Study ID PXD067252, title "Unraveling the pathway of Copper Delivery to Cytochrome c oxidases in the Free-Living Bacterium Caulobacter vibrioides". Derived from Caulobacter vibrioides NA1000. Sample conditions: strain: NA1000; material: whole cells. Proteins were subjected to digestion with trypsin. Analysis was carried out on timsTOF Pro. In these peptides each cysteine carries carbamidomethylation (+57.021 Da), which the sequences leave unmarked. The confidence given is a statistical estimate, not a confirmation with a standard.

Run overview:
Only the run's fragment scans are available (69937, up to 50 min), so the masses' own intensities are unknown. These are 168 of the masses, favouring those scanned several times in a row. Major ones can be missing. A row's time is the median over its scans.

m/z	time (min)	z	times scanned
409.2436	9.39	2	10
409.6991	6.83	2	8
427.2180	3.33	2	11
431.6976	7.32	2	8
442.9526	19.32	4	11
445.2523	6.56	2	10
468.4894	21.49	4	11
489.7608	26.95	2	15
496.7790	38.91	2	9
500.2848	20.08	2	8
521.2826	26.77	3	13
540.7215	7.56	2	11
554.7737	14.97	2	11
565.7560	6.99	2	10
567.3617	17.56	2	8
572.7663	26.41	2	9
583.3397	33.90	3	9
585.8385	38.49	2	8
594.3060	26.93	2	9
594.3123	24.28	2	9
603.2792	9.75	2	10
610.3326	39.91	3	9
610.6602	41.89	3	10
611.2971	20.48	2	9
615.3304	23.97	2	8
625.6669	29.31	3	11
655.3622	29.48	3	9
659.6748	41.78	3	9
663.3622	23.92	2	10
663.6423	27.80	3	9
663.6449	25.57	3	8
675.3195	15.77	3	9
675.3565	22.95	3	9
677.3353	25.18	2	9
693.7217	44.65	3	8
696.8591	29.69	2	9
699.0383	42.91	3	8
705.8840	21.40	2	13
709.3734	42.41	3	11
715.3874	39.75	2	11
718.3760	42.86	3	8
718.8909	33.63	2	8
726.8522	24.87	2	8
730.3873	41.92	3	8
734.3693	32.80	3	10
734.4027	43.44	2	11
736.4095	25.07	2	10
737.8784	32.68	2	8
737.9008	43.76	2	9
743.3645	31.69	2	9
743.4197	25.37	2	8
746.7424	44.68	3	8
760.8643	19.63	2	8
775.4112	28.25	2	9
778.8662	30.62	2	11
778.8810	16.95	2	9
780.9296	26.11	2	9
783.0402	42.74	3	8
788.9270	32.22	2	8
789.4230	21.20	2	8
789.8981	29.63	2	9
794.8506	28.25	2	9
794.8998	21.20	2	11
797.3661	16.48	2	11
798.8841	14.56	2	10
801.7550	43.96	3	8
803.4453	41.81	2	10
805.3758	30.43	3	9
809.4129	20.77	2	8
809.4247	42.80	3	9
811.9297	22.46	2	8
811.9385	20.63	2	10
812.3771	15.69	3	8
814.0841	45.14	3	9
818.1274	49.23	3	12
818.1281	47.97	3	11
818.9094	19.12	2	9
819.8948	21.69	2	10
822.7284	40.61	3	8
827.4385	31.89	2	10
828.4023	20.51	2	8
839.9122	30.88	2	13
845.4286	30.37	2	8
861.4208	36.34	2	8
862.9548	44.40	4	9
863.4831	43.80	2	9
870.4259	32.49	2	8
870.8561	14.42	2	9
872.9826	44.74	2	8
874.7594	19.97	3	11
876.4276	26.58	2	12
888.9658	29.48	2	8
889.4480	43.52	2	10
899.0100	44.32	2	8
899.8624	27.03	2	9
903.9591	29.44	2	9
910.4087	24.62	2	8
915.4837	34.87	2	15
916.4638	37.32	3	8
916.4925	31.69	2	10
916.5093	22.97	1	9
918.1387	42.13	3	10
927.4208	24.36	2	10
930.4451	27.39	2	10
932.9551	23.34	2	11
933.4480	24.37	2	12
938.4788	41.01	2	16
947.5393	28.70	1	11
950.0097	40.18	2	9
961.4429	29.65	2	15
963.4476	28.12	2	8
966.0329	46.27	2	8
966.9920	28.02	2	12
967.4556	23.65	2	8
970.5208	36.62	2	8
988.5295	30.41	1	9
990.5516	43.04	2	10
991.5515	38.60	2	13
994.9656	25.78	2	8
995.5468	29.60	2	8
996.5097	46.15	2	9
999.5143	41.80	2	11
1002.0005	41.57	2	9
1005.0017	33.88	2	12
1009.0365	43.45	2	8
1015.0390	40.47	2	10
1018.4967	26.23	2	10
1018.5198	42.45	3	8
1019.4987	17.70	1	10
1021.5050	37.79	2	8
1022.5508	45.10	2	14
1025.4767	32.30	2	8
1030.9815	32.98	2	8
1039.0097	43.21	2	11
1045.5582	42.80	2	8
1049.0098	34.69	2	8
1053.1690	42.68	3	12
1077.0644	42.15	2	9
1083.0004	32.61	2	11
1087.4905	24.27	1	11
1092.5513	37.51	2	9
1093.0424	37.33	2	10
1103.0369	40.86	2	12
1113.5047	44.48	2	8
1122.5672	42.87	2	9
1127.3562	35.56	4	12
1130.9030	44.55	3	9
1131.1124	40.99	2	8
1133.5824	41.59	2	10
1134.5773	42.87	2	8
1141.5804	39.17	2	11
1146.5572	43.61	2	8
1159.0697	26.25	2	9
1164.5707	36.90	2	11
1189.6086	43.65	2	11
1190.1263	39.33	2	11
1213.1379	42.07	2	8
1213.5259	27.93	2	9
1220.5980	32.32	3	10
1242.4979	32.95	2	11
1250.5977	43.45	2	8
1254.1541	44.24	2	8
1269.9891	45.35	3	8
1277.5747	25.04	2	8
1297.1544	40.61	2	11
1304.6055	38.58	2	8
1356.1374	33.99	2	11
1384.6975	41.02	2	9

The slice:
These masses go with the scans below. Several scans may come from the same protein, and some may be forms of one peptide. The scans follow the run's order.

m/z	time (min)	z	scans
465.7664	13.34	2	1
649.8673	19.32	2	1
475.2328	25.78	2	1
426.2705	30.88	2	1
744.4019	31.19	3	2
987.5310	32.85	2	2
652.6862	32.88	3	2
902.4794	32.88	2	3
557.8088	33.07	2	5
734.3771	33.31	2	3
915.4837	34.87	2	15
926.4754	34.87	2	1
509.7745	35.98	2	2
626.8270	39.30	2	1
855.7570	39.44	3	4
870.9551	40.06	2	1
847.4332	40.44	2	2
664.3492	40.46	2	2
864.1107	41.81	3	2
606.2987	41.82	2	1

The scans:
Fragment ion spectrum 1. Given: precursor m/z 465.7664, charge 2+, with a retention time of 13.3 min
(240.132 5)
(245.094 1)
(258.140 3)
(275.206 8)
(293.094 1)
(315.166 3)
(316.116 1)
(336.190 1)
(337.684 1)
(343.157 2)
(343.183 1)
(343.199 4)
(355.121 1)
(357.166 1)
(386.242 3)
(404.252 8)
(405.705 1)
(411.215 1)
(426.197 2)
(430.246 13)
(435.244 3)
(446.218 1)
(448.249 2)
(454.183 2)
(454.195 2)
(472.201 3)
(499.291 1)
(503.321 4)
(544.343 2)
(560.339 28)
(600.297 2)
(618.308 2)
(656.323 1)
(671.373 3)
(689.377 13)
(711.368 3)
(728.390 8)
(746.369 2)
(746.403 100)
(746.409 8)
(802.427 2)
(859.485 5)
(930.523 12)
Ions assigned:
m/z 275.206: y2 +KK
m/z 404.252: y3 +E
m/z 503.321: y4 +V
m/z 560.339: y5 +G
m/z 689.377: y6 +E
m/z 746.403: y7 +G
m/z 859.485: y8 +L
m/z 430.246: y8++
m/z 656.323: b7
m/z 386.242: y3-H2O
m/z 671.373: y6-H2O
m/z 336.190: y6-H2O++
m/z 728.390: y7-H2O
m/z 930.523: parent
Possible peptides:
* ALGEGVEKK [0.99]
Protein: Elongation factor Ts (tsf, B8GWS2)

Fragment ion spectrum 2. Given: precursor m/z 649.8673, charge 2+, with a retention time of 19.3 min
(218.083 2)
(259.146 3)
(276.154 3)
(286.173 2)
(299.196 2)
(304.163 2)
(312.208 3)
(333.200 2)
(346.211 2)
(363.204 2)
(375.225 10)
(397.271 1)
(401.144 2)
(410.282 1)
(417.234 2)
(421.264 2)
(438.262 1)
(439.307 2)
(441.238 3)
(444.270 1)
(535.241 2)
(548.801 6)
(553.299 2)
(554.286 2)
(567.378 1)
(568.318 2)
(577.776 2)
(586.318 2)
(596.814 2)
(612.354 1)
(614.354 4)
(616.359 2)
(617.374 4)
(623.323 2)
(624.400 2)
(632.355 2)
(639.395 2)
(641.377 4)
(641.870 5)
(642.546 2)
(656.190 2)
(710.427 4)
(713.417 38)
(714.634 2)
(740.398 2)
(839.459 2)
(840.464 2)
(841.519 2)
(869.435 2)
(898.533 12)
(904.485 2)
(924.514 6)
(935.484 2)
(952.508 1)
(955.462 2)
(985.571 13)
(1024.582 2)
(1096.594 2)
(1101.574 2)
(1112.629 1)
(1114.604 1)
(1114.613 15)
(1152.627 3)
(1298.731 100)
Ions assigned:
m/z 276.154: y2 +EK
m/z 375.225: y3 +V
m/z 616.359: y6 +AAV
m/z 713.417: y7 +P
m/z 841.519: y8 +K
m/z 421.264: y8++
m/z 898.533: y9 +G
m/z 985.571: y10 +S
m/z 1114.613: y11 +E
m/z 614.354: y12++ +L
m/z 586.318: b6
m/z 924.514: b10
m/z 1152.627: b12 +VE
m/z 1096.594: y11-H2O
m/z 548.801: y11-H2O++
m/z 568.318: b6-H2O
m/z 286.173: a3
m/z 1298.731: parent
Possible peptides:
* ALESGKPAAVVEK [0.99]
Protein: Elongation factor Ts (tsf, B8GWS2)

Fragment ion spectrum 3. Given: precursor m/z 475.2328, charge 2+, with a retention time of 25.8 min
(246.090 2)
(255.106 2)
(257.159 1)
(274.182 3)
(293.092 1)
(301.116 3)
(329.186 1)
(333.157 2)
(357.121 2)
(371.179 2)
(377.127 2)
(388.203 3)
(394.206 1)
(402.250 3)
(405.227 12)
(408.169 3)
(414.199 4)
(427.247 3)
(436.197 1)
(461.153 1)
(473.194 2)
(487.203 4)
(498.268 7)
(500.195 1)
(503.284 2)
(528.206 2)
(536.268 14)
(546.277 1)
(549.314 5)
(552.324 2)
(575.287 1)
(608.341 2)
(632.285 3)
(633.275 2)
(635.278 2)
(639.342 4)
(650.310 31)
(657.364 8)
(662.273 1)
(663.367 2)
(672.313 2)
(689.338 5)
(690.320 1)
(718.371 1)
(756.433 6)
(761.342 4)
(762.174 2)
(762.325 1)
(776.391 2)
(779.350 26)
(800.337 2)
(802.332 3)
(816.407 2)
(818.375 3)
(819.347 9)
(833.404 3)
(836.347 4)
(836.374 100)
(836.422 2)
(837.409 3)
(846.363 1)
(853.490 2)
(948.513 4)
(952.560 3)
Ions assigned:
m/z 405.227: y3 +MVR
m/z 536.268: y4 +M
m/z 650.310: y5 +N
m/z 779.350: y6 +E
m/z 836.374: y7 +G
m/z 414.199: b4
m/z 257.159: y2-NH3
m/z 388.203: y3-NH3
m/z 761.342: y6-H2O
m/z 762.325: y6-NH3
m/z 819.347: y7-NH3
m/z 246.090: internal NM
m/z 301.116: internal GEN
Possible peptides:
* IGENMMVR [0.99]
Protein: Elongation factor Ts (tsf, B8GWS2)

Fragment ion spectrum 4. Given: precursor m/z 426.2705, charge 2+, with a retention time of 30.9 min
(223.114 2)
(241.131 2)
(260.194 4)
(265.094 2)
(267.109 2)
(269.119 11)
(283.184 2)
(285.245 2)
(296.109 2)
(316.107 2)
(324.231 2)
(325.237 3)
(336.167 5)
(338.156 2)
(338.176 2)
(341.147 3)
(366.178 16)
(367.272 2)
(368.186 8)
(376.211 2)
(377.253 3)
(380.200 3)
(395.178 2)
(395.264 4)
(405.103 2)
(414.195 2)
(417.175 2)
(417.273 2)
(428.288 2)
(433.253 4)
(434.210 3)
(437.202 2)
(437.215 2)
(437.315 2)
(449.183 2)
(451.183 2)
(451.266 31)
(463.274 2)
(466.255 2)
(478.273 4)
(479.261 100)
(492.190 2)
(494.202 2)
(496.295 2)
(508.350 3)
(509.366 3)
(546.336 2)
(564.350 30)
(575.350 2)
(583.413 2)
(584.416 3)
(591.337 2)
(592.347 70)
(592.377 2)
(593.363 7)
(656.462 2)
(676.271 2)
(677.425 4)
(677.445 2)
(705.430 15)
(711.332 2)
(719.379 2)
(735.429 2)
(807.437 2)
Ions assigned: -
Possible peptides: unassigned

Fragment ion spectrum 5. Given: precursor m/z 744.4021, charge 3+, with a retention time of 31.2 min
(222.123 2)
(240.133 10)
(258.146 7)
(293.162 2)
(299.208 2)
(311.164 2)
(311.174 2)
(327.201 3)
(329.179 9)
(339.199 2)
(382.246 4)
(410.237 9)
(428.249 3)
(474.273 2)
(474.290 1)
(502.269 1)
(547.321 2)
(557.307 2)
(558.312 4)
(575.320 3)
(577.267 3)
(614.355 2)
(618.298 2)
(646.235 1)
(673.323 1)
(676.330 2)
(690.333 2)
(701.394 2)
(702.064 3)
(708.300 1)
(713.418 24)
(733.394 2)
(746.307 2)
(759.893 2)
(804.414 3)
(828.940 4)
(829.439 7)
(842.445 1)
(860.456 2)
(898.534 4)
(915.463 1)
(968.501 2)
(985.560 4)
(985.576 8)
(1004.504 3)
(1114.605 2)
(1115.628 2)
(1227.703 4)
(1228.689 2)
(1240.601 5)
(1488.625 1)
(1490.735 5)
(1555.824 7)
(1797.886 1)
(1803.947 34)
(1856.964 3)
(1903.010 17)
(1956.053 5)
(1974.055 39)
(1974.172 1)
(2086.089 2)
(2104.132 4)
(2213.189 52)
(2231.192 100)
Against scan 2, the neutral mass is about 932.46 Da heavier. The peaks in common include that scan's y7, y9, y10, y11 and y12++. Shifted by that mass: scan 2's b10 to 1856.964 (b18 here).
Ions assigned:
m/z 474.290: y4
m/z 713.418: y7 +PAA
m/z 898.534: y9 +GK
m/z 985.560: y10 +S
m/z 1114.605: y11 +E
m/z 1227.703: y12 +L
m/z 614.355: y12++
m/z 1555.824: y15 +EQA
m/z 828.940: y16++ +T
m/z 1803.947: y17 +F
m/z 1903.010: y18 +V
m/z 1974.055: y19 +A
m/z 258.146: b2 +EK
m/z 329.179: b3 +A
m/z 428.249: b4 +V
m/z 575.320: b5 +F
m/z 1004.504: b9
m/z 759.893: b14++
m/z 1856.964: b18
m/z 1956.053: b19 +V
m/z 240.133: b2-H2O
m/z 311.174: b3-H2O
m/z 410.237: b4-H2O
m/z 557.307: b5-H2O
m/z 915.463: b8-H2O
m/z 547.321: a5
m/z 2231.192: parent
m/z 299.208: internal KAV
m/z 339.199: internal PAAV
m/z 829.439: y16++ isotope
Possible peptides:
* EKAVFTEQALESGKPAAVVEK [0.99]
Protein: Elongation factor Ts (tsf, B8GWS2)

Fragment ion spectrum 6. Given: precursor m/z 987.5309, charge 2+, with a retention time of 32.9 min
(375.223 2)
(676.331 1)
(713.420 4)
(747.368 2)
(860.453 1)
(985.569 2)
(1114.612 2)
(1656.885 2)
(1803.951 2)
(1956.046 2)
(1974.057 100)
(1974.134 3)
Relative to scan 5, the neutral mass is about 257.14 Da lighter. Shared peaks include scan 5's y7, y10, y11 and y17. Moved by the same mass: that scan's b9 to 747.368 (b7 here).
Ions assigned:
m/z 375.223: y3 +VEK
m/z 713.420: y7
m/z 985.569: y10 +SGK
m/z 1114.612: y11 +E
m/z 1656.885: y16
m/z 1803.951: y17 +F
m/z 676.331: b6
m/z 747.368: b7 +A
m/z 860.453: b8 +L
m/z 1974.057: parent
Possible peptides:
* AVFTEQALESGKPAAVVEK [0.90]
Protein: Elongation factor Ts (tsf, B8GWS2)

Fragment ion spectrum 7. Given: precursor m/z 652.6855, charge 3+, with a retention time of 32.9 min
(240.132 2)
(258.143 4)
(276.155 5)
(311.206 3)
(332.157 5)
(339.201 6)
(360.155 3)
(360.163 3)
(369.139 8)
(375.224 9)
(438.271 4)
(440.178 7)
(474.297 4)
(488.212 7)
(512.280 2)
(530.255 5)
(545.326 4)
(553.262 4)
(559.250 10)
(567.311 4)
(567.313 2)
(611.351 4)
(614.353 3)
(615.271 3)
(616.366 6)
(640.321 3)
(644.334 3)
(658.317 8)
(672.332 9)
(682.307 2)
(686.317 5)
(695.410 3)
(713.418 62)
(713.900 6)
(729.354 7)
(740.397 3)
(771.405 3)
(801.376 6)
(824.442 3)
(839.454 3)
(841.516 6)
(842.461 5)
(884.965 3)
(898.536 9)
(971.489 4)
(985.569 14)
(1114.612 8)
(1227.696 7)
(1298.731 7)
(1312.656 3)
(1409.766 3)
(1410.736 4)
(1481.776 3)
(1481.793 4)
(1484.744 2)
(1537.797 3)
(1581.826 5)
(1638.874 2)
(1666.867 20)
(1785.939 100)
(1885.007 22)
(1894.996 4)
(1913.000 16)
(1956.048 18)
Relative to scan 6, the neutral mass is about 18.01 Da lighter. Recurring here: scan 6's y3, y7, y10 and y11. Shifted by that mass: that scan's b6 to 658.317, b7 to 729.354, y16 to 1638.874, y17 to 1785.939.
Ions assigned:
m/z 276.155: y2 +EK
m/z 375.224: y3 +V
m/z 474.297: y4 +V
m/z 545.326: y5 +A
m/z 616.366: y6 +A
m/z 713.418: y7 +P
m/z 841.516: y8 +K
m/z 898.536: y9 +G
m/z 985.569: y10 +S
m/z 1114.612: y11 +E
m/z 1227.696: y12 +L
m/z 614.353: y12++
m/z 1298.731: y13 +A
m/z 713.900: y14++ +Q
m/z 1638.874: y16 +T(-h2o)E
m/z 1785.939: y17 +F
m/z 1885.007: y18 +V
m/z 530.255: b5
m/z 658.317: b6 +Q
m/z 729.354: b7 +A
m/z 971.489: b9 +LE
m/z 1581.826: b16
m/z 258.143: y2-H2O
m/z 695.410: y7-H2O
m/z 1409.766: y14-NH3
m/z 884.965: y17-NH3++
m/z 1956.048: parent
m/z 240.132: internal PAA
m/z 339.201: internal PAAV
m/z 360.155: internal FT(-h2o)E
m/z 438.271: internal PAAVV
m/z 488.212: internal FT(-h2o)EQ
m/z 567.313: internal PAAVVE
Possible peptides:
* AVFT(-h2o)EQALESGKPAAVVEK [0.60]
* AVFTE(-h2o)QALESGKPAAVVEK [0.30]
Too few site-determining ions to place the modification firmly.
Protein: Elongation factor Ts (tsf, B8GWS2)

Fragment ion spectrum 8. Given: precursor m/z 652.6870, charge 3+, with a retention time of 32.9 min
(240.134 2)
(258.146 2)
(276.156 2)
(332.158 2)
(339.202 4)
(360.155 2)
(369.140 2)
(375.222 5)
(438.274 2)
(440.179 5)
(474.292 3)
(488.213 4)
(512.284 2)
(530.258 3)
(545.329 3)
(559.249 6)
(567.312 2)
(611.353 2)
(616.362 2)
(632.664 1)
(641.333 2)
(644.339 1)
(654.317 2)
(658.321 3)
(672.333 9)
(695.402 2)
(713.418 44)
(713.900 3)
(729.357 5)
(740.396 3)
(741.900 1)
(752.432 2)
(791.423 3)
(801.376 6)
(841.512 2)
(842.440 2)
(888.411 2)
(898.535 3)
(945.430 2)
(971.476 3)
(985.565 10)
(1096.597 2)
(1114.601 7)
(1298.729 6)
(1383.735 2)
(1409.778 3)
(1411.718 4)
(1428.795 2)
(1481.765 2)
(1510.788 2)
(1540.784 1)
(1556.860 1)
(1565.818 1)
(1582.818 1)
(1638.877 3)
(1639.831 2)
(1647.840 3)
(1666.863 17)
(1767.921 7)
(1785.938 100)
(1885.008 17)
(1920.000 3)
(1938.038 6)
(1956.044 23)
Compared with scan 6, this peptide measures about 18.01 Da lighter. Recurring here: scan 6's y3, y7, y10 and y11. Shifted by that mass: scan 6's b6 to 658.321, b7 to 729.357, b8 to 842.440, y16 to 1638.877, y17 to 1785.938.
Ions assigned:
m/z 276.156: y2 +EK
m/z 375.222: y3 +V
m/z 474.292: y4 +V
m/z 545.329: y5 +A
m/z 616.362: y6 +A
m/z 713.418: y7 +P
m/z 841.512: y8 +K
m/z 898.535: y9 +G
m/z 985.565: y10 +S
m/z 1114.601: y11 +E
m/z 1298.729: y13 +AL
m/z 713.900: y14++ +Q
m/z 1638.877: y16 +T(-h2o)E
m/z 1785.938: y17 +F
m/z 1885.008: y18 +V
m/z 530.258: b5
m/z 658.321: b6 +Q
m/z 729.357: b7 +A
m/z 842.440: b8 +L
m/z 971.476: b9 +E
m/z 1411.718: b14
m/z 791.423: b16++ +AV
m/z 258.146: y2-H2O
m/z 695.402: y7-H2O
m/z 1096.597: y11-H2O
m/z 1409.778: y14-NH3
m/z 1767.921: y17-H2O
m/z 1956.044: parent
m/z 240.134: internal PAA
m/z 339.202: internal PAAV
m/z 360.155: internal FT(-h2o)E
m/z 488.213: internal FT(-h2o)EQ
m/z 567.312: internal PAAVVE
Possible peptides:
* AVFT(-h2o)EQALESGKPAAVVEK [0.60]
* AVFTE(-h2o)QALESGKPAAVVEK [0.25]
Too few site-determining ions to place the modification firmly.
Protein: Elongation factor Ts (tsf, B8GWS2)

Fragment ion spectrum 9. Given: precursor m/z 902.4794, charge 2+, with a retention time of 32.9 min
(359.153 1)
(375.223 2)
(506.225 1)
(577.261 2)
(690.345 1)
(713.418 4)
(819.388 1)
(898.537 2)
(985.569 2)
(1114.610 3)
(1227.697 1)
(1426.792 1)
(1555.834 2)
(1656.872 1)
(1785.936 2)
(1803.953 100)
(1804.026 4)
Relative to scan 6, the neutral mass is about 170.10 Da lighter. Shared peaks include scan 6's y3, y7, y10, y11 and y16. Moved by the same mass: scan 6's b6 to 506.225 (b4 here), b7 to 577.261 (b5 here), b8 to 690.345 (b6 here).
Ions assigned:
m/z 375.223: y3 +VEK
m/z 713.418: y7
m/z 898.537: y9 +GK
m/z 985.569: y10 +S
m/z 1114.610: y11 +E
m/z 1227.697: y12 +L
m/z 1426.792: y14 +QA
m/z 1555.834: y15 +E
m/z 1656.872: y16 +T
m/z 506.225: b4
m/z 577.261: b5 +A
m/z 690.345: b6 +L
m/z 819.388: b7 +E
m/z 1803.953: parent
Possible peptides:
* FTEQALESGKPAAVVEK [0.99]
Protein: Elongation factor Ts (tsf, B8GWS2)

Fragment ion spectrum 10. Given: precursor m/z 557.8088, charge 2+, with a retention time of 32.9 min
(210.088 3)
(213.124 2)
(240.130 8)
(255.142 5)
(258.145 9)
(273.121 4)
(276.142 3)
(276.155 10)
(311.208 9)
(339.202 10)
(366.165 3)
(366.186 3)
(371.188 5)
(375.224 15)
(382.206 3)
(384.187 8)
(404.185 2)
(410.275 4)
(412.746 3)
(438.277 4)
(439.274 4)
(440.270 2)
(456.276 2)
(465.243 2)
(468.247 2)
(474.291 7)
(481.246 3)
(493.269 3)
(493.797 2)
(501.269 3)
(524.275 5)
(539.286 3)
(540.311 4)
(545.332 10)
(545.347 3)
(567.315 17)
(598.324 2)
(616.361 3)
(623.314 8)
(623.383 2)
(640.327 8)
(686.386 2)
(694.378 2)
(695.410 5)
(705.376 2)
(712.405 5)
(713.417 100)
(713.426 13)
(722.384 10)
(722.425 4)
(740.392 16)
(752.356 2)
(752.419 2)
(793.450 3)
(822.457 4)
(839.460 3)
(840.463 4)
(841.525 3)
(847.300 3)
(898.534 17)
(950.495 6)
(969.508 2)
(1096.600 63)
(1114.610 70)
Against scan 2, the neutral mass is about 184.12 Da lighter. The peaks in common include that scan's y2, y3, y6, y7 and y9. Shifted by that mass: scan 2's b10 to 740.392 (b8 here).
Ions assigned:
m/z 276.155: y2 +EK
m/z 375.224: y3 +V
m/z 474.291: y4 +V
m/z 545.332: y5 +A
m/z 616.361: y6 +A
m/z 713.417: y7 +P
m/z 898.534: y9 +GK
m/z 740.392: b8
m/z 839.460: b9 +V
m/z 258.145: y2-H2O
m/z 456.276: y4-H2O
m/z 695.410: y7-H2O
m/z 412.746: y8-NH3++
m/z 384.187: b4-H2O
m/z 623.314: b7-H2O
m/z 722.384: b8-H2O
m/z 950.495: b10-H2O
m/z 1114.610: parent
m/z 339.202: internal PAAV
m/z 567.315: internal PAAVVE
Possible peptides:
* ESGKPAAVVEK [0.99]
Protein: Elongation factor Ts (tsf, B8GWS2)

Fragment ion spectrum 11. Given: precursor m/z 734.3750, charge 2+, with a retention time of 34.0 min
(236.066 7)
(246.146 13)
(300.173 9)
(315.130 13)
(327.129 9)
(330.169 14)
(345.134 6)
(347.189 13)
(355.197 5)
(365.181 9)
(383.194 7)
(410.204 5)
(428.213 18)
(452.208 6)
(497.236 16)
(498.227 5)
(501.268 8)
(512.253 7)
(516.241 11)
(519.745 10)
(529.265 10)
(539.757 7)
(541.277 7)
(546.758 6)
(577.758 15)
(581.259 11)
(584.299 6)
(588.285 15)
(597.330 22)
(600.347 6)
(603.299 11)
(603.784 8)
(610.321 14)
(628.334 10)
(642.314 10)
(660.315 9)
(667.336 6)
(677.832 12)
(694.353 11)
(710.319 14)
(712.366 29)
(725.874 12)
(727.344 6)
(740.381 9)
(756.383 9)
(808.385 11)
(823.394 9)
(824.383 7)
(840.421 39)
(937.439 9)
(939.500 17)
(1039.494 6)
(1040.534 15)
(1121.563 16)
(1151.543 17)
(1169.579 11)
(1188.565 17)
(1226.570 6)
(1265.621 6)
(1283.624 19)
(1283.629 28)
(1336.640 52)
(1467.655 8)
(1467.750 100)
Ions assigned:
m/z 246.146: y2 +NL
m/z 347.189: y3 +T
m/z 597.330: y5 +HL
m/z 712.366: y6 +D
m/z 840.421: y7 +Q
m/z 939.500: y8 +V
m/z 1040.534: y9 +T
m/z 1169.579: y10 +E
m/z 1283.624: y12 +GG
m/z 642.314: y12++
m/z 677.832: y13++ +A
m/z 428.213: b5
m/z 529.265: b6 +T
m/z 628.334: b7 +V
m/z 756.383: b8 +Q
m/z 1121.563: b11 +DHL
m/z 1336.640: b13 +TN
m/z 330.169: y3-NH3
m/z 694.353: y6-H2O
m/z 823.394: y7-NH3
m/z 512.253: y9-NH3++
m/z 1265.621: y12-H2O
m/z 410.204: b5-H2O
m/z 610.321: b7-H2O
m/z 603.299: b12-NH3++
m/z 660.315: b13-NH3++
m/z 501.268: a6
m/z 725.874: parent-NH3++
m/z 1467.750: parent
m/z 315.130: internal AGGE
Possible peptides:
* LAGGETVQDHLTNL [0.99]
Protein: Elongation factor Ts (tsf, B8GWS2)

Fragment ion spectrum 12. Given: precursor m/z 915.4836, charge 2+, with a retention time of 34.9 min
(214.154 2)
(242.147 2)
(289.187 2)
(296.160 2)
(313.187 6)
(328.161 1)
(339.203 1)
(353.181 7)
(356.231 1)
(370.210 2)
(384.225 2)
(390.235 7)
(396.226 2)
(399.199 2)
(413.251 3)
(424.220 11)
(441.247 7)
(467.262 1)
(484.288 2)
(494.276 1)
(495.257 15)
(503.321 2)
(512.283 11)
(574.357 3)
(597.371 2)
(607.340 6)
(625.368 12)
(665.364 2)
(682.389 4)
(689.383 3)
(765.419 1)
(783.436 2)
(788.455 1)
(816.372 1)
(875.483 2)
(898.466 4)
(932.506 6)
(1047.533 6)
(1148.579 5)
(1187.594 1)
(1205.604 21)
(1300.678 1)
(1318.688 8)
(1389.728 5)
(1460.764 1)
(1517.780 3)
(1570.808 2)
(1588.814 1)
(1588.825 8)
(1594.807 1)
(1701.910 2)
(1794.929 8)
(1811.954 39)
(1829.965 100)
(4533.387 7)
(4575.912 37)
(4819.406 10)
Ions assigned:
m/z 289.187: y3 +AAK
m/z 390.235: y4 +T
m/z 503.321: y5 +I
m/z 574.357: y6 +A
m/z 689.383: y7 +D
m/z 788.455: y8 +V
m/z 875.483: y9 +S
m/z 932.506: y10 +G
m/z 1047.533: y11 +D
m/z 1148.579: y12 +T
m/z 1205.604: y13 +G
m/z 1318.688: y14 +L
m/z 1389.728: y15 +A
m/z 1460.764: y16 +A
m/z 1517.780: y17 +G
m/z 1588.814: y18 +A
m/z 1701.910: y19 +I
m/z 242.147: b2 +QI
m/z 313.187: b3 +A
m/z 370.210: b4 +G
m/z 441.247: b5 +A
m/z 512.283: b6 +A
m/z 625.368: b7 +L
m/z 682.389: b8 +G
m/z 783.436: b9 +T
m/z 898.466: b10 +D
m/z 1187.594: y13-H2O
m/z 1300.678: y14-H2O
m/z 1570.808: y18-H2O
m/z 296.160: b3-NH3
m/z 353.181: b4-NH3
m/z 424.220: b5-NH3
m/z 494.276: b6-H2O
m/z 495.257: b6-NH3
m/z 665.364: b8-NH3
m/z 765.419: b9-H2O
m/z 1594.807: b18-H2O
m/z 214.154: a2
m/z 413.251: a5
m/z 484.288: a6
m/z 597.371: a7
m/z 1829.965: parent
Possible peptides:
* QIAGAALGTDGSVDAITAAK [0.99]
Protein: Elongation factor Ts (tsf, B8GWS2)

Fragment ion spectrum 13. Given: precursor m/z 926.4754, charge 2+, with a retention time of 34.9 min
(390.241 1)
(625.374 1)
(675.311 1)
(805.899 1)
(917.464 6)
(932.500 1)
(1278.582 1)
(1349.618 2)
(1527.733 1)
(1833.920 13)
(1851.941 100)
Ions assigned:
m/z 390.241: y4
m/z 932.500: y10
m/z 805.899: y18++
m/z 625.374: b7
m/z 1278.582: b14
m/z 1349.618: b15 +A
m/z 917.464: parent-H2O++
m/z 1851.941: parent
Possible peptides:
* QIAGAALGTDGSVDAITAAK with a sodium ion in place of a proton (+21.982 Da) (unlocalised) [0.40]
Protein: Elongation factor Ts (tsf, B8GWS2), if the peptide is right

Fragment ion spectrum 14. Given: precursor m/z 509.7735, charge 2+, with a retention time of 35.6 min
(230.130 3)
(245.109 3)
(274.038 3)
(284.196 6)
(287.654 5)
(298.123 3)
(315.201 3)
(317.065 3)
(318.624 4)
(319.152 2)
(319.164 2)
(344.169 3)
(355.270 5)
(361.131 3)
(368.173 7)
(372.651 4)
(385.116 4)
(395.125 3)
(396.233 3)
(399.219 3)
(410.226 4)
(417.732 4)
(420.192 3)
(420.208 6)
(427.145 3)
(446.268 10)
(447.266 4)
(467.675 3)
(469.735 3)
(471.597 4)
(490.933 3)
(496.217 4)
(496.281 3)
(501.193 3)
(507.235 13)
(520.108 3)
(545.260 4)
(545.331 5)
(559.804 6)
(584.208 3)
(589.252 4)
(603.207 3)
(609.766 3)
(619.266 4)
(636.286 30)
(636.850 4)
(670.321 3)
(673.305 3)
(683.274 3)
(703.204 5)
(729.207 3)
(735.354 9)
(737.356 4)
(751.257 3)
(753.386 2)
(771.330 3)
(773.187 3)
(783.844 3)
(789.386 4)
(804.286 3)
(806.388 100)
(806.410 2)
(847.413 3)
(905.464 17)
Ions assigned:
m/z 319.164: y3 +GDK
m/z 420.208: y4 +T
m/z 507.235: y5 +S
m/z 636.286: y6 +E
m/z 735.354: y7 +V
m/z 368.173: y7++
m/z 806.388: y8 +A
m/z 905.464: y9 +V
m/z 284.196: b3 +LVA
m/z 245.109: y2-NH3
m/z 619.266: y6-NH3
Possible peptides:
* LVAVESTGDK [0.99]
Protein: Elongation factor Ts (tsf, B8GWS2)

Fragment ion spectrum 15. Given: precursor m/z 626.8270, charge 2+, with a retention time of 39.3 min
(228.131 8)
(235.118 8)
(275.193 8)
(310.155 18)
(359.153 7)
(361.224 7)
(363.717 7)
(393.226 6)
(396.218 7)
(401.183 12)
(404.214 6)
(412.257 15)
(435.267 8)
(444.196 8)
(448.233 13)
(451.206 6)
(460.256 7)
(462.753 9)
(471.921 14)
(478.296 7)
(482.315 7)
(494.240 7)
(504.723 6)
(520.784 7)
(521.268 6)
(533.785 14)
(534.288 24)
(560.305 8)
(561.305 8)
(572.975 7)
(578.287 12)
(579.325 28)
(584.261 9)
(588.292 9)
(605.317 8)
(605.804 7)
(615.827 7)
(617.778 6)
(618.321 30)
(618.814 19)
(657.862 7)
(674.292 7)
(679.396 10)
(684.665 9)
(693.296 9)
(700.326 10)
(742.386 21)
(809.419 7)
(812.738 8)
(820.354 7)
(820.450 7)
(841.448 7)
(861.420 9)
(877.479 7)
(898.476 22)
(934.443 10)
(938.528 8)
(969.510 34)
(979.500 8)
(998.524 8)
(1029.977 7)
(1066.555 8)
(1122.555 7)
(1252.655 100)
Ions assigned:
m/z 393.226: y3 +AFR
m/z 579.325: y5 +VS
m/z 742.386: y6 +Y
m/z 841.448: y7 +V
m/z 898.476: y8 +G
m/z 969.510: y9 +A
m/z 1066.555: y10 +P
m/z 533.785: y10++
m/z 561.305: y5-H2O
m/z 618.321: parent-NH3++
m/z 228.131: internal AGV
Possible peptides:
* WPAGVYVSAFR [0.99]
Protein: Cystine transport system permease protein (CCNA_01507, A0A0H3C842)

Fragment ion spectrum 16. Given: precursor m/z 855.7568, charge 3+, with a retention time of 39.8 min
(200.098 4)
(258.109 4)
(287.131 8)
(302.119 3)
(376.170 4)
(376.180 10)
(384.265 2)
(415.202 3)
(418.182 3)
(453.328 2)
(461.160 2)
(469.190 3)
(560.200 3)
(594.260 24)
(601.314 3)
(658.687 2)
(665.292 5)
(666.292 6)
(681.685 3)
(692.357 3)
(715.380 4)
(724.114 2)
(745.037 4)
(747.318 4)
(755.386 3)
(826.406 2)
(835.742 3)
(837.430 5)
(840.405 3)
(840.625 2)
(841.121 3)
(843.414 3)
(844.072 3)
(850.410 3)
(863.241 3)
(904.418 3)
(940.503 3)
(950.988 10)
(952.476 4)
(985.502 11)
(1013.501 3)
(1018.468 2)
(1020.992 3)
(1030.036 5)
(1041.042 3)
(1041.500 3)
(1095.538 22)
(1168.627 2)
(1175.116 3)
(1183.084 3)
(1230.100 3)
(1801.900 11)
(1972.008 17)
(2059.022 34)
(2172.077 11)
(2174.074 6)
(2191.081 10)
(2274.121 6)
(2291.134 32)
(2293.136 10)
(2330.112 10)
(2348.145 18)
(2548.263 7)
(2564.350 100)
Ions assigned:
m/z 376.180: y4
m/z 594.260: y6 +SM
m/z 665.292: y7 +A
m/z 1041.500: y20++
m/z 692.357: b13++
m/z 1801.900: b17
m/z 950.988: b18++ +V
m/z 1972.008: b19 +A
m/z 2059.022: b20 +S
m/z 1030.036: b20++
m/z 1095.538: b21++ +M
m/z 2291.134: b22 +T
m/z 2348.145: b23 +G
m/z 258.109: y3-NH3
m/z 1018.468: y11-NH3
m/z 2172.077: b21-H2O
m/z 2274.121: b22-NH3
m/z 2330.112: b23-H2O
m/z 1230.100: b24-NH3++
Possible peptides:
* LALGEGVEKKQDDFAAEVASMTGQA [0.90]
Protein: Elongation factor Ts (tsf, B8GWS2)

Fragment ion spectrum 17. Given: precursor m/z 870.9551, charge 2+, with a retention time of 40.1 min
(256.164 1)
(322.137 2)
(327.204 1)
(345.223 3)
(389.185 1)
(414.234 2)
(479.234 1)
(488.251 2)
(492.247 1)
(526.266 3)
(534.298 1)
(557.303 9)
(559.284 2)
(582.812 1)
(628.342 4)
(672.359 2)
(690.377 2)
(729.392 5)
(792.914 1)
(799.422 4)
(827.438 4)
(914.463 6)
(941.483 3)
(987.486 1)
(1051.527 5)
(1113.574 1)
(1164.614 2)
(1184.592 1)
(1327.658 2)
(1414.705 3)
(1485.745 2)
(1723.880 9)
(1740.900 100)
Ions assigned:
m/z 345.223: y3 +LGR
m/z 557.303: y5 +PD
m/z 628.342: y6 +A
m/z 729.392: y7 +T
m/z 914.463: y9 +NA
m/z 1051.527: y10 +H
m/z 526.266: y10++
m/z 1164.614: y11 +I
m/z 582.812: y11++
m/z 1327.658: y12 +Y
m/z 1414.705: y13 +S
m/z 1485.745: y14 +A
m/z 792.914: y15++ +V
m/z 256.164: b3 +GVV
m/z 327.204: b4 +A
m/z 414.234: b5 +S
m/z 690.377: b7 +YI
m/z 827.438: b8 +H
m/z 941.483: b9 +N
m/z 1113.574: b11 +AT
m/z 1184.592: b12 +A
m/z 559.284: b6-H2O
m/z 672.359: b7-H2O
m/z 1740.900: parent
m/z 322.137: internal ASY
Possible peptides:
* GVVASYIHNATAPDLGR [0.99]
Protein: Elongation factor Ts (tsf, B8GWS2)

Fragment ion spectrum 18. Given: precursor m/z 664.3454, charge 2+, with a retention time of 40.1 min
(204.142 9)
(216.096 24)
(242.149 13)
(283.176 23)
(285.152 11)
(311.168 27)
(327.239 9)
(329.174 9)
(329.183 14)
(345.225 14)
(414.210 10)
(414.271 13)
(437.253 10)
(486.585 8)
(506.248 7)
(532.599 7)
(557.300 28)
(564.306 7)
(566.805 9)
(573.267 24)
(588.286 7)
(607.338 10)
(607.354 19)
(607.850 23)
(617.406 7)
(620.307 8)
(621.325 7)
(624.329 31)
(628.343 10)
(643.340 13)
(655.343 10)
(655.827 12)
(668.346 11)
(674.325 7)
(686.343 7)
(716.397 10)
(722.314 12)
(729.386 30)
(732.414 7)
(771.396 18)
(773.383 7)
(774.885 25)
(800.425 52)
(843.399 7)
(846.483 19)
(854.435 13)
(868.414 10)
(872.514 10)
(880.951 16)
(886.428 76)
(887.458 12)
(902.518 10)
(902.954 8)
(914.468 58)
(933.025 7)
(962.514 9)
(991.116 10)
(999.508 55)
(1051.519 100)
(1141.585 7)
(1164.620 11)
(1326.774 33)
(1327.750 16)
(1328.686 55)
Relative to scan 17, this peptide measures about 413.22 Da lighter. Shared peaks include that scan's y3, y5, y6, y7, y9, y10 and y11. Shifted by that mass: that scan's b8 to 414.210 (b3 here).
Ions assigned:
m/z 345.225: y3 +LGR
m/z 557.300: y5 +PD
m/z 628.343: y6 +A
m/z 729.386: y7 +T
m/z 800.425: y8 +A
m/z 914.468: y9 +N
m/z 1051.519: y10 +H
m/z 1164.620: y11 +I
m/z 414.210: b3 +YIH
m/z 868.414: b8
m/z 655.343: parent-H2O++
m/z 655.827: parent-NH3++
Possible peptides:
* YIHNATAPDLGR [0.90]
Protein: Elongation factor Ts (tsf, B8GWS2)

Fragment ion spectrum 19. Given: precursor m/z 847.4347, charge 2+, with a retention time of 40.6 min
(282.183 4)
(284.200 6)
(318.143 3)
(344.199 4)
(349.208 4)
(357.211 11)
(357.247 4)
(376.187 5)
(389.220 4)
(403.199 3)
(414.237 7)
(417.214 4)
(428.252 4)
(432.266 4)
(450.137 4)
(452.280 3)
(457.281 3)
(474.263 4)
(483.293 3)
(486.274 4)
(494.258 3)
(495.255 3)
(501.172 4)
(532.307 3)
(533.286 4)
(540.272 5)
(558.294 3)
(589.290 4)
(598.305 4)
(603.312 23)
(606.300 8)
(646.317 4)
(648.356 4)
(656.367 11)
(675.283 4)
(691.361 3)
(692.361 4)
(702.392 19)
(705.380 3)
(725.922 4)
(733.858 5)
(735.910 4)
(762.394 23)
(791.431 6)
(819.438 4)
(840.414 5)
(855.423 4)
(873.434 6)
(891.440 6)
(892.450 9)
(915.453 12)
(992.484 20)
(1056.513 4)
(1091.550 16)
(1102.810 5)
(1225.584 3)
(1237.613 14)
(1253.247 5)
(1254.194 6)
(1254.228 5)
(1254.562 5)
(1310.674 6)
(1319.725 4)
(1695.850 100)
Ions assigned:
m/z 349.208: y3 +TTK
m/z 606.300: y6 +DAA
m/z 705.380: y7 +V
m/z 762.394: y8 +G
m/z 891.440: y9 +E
m/z 992.484: y10 +T
m/z 1091.550: y11 +V
m/z 603.312: b6
m/z 702.392: b7 +V
m/z 474.263: y5-NH3
m/z 589.290: y6-NH3
m/z 873.434: y9-H2O
m/z 646.317: y13-H2O++
Possible peptides:
* AALEAFVTEGVDAATTK [0.90]
Protein: TetR-family transcriptional regulator (CCNA_01931, A0A0H3CAP5)

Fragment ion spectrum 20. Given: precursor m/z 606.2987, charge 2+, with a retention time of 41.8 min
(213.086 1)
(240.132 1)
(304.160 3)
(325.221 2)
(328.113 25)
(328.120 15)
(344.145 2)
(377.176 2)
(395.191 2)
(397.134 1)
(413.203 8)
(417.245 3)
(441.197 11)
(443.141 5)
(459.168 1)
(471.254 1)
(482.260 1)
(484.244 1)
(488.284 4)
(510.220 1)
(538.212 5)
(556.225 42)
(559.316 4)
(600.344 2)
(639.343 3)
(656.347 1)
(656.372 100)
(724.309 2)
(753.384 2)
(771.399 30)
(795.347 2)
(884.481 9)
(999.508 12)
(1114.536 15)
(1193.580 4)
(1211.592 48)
Ions assigned:
m/z 304.160: y2 +ER
m/z 417.245: y3 +I
m/z 488.284: y4 +A
m/z 559.316: y5 +A
m/z 656.372: y6 +P
m/z 771.399: y7 +D
m/z 884.481: y8 +L
m/z 999.508: y9 +D
m/z 1114.536: y10 +D
m/z 213.086: b2 +PD
m/z 328.113: b3 +D
m/z 441.197: b4 +L
m/z 556.225: b5 +D
m/z 724.309: b7 +PA
m/z 795.347: b8 +A
m/z 471.254: y4-NH3
m/z 639.343: y6-NH3
m/z 753.384: y7-H2O
m/z 538.212: b5-H2O
m/z 413.203: a4
m/z 1211.592: parent
m/z 240.132: internal PAA
m/z 344.145: internal DDL
m/z 459.168: internal DDLD
m/z 482.260: internal PAAIE
Possible peptides:
* PDDLDPAAIER [0.99]
Protein: Elongation factor Ts (tsf, B8GWS2)

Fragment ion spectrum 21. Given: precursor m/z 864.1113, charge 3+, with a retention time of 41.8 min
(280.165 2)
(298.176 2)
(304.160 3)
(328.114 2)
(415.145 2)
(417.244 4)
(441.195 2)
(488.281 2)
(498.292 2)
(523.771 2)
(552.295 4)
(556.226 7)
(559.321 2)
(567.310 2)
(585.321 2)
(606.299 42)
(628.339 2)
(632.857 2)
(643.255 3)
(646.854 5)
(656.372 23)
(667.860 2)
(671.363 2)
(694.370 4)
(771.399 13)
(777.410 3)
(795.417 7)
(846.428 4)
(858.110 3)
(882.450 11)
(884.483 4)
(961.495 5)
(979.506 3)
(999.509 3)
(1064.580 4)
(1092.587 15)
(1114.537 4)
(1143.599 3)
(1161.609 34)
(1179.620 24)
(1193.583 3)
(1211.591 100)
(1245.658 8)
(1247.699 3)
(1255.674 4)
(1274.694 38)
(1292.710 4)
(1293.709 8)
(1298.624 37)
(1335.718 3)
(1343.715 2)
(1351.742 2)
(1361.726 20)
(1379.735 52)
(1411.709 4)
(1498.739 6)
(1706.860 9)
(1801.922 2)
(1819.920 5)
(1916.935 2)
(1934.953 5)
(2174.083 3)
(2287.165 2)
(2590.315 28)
Against scan 20, the neutral mass is about 1378.73 Da heavier. Shared peaks include that scan's y3, y4, y5, y6, y7, y8, y9 and y10. Moved by the same mass: that scan's b4 to 1819.920 (b18 here), b5 to 1934.953 (b19 here), b8 to 2174.083 (b22 here).
Ions assigned:
m/z 304.160: y2 +ER
m/z 417.244: y3 +I
m/z 488.281: y4 +A
m/z 559.321: y5 +A
m/z 280.165: y5++
m/z 656.372: y6 +P
m/z 771.399: y7 +D
m/z 884.483: y8 +L
m/z 999.509: y9 +D
m/z 1114.537: y10 +D
m/z 1211.591: y11 +P
m/z 606.299: y11++
m/z 1298.624: y12 +S
m/z 1411.709: y13 +L
m/z 1498.739: y14 +S
m/z 552.295: b5
m/z 694.370: b7 +AA
m/z 795.417: b8 +T
m/z 882.450: b9 +S
m/z 979.506: b10 +P
m/z 1092.587: b11 +L
m/z 1179.620: b12 +S
m/z 1292.710: b13 +L
m/z 646.854: b13++
m/z 1379.735: b14 +S
m/z 1819.920: b18
m/z 1934.953: b19 +D
m/z 2174.083: b22 +PAA
m/z 2287.165: b23 +I
m/z 1193.583: y11-H2O
m/z 846.428: y16-NH3++
m/z 777.410: b8-H2O
m/z 961.495: b10-H2O
m/z 1161.609: b12-H2O
m/z 1274.694: b13-H2O
m/z 1361.726: b14-H2O
m/z 1801.922: b18-H2O
m/z 1916.935: b19-H2O
m/z 1351.742: a14
m/z 858.110: parent-H2O+++
m/z 2590.315: parent
m/z 298.176: internal SPL
m/z 328.114: internal PDD
m/z 415.145: internal SPDD
m/z 441.195: internal PDDL
m/z 498.292: internal PLSLS
m/z 556.226: internal PDDLD
Possible peptides:
* IAMHVAATSPLSLSPDDLDPAAIER [0.99]
Protein: Elongation factor Ts (tsf, B8GWS2)

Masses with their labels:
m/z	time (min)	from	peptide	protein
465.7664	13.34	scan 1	ALGEGVEKK	tsf
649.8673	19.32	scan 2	ALESGKPAAVVEK	tsf
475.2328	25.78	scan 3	IGENMMVR	tsf
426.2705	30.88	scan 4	no label	-
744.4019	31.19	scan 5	EKAVFTEQALESGKPAAVVEK	tsf
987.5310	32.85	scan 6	AVFTEQALESGKPAAVVEK	tsf
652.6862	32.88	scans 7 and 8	AVFT(-h2o)EQALESGKPAAVVEK (site uncertain)	tsf
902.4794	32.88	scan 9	FTEQALESGKPAAVVEK	tsf
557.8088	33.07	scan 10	ESGKPAAVVEK	tsf
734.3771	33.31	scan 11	LAGGETVQDHLTNL	tsf
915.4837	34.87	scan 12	QIAGAALGTDGSVDAITAAK	tsf
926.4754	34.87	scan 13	QIAGAALGTDGSVDAITAAK, carrying a sodium ion in place of a proton (+21.982 Da) at an undetermined site (only a guess)	tsf, if the peptide is right
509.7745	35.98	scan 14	LVAVESTGDK	tsf
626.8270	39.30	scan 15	WPAGVYVSAFR	Cystine transport system permease protein (A0A0H3C842)
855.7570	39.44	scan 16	LALGEGVEKKQDDFAAEVASMTGQA	tsf
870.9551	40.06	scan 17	GVVASYIHNATAPDLGR	tsf
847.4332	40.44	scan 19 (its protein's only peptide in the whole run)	AALEAFVTEGVDAATTK	TetR-family transcriptional regulator (A0A0H3CAP5) (rests on one peptide)
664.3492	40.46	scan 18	YIHNATAPDLGR	tsf
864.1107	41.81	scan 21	IAMHVAATSPLSLSPDDLDPAAIER	tsf
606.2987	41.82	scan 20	PDDLDPAAIER	tsf

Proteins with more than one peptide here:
- Scans 1, 2, 3, 5, 6, 7, 8, 9, 10, 11, 12, 14, 16, 17, 18, 20 and 21: 15 peptides of Elongation factor Ts (tsf, B8GWS2). These scans cover residues 99-132, 136-143, 153-169, 173-182, 192-237 and 288-312 of its 312 residues. Scan 13 may belong here too.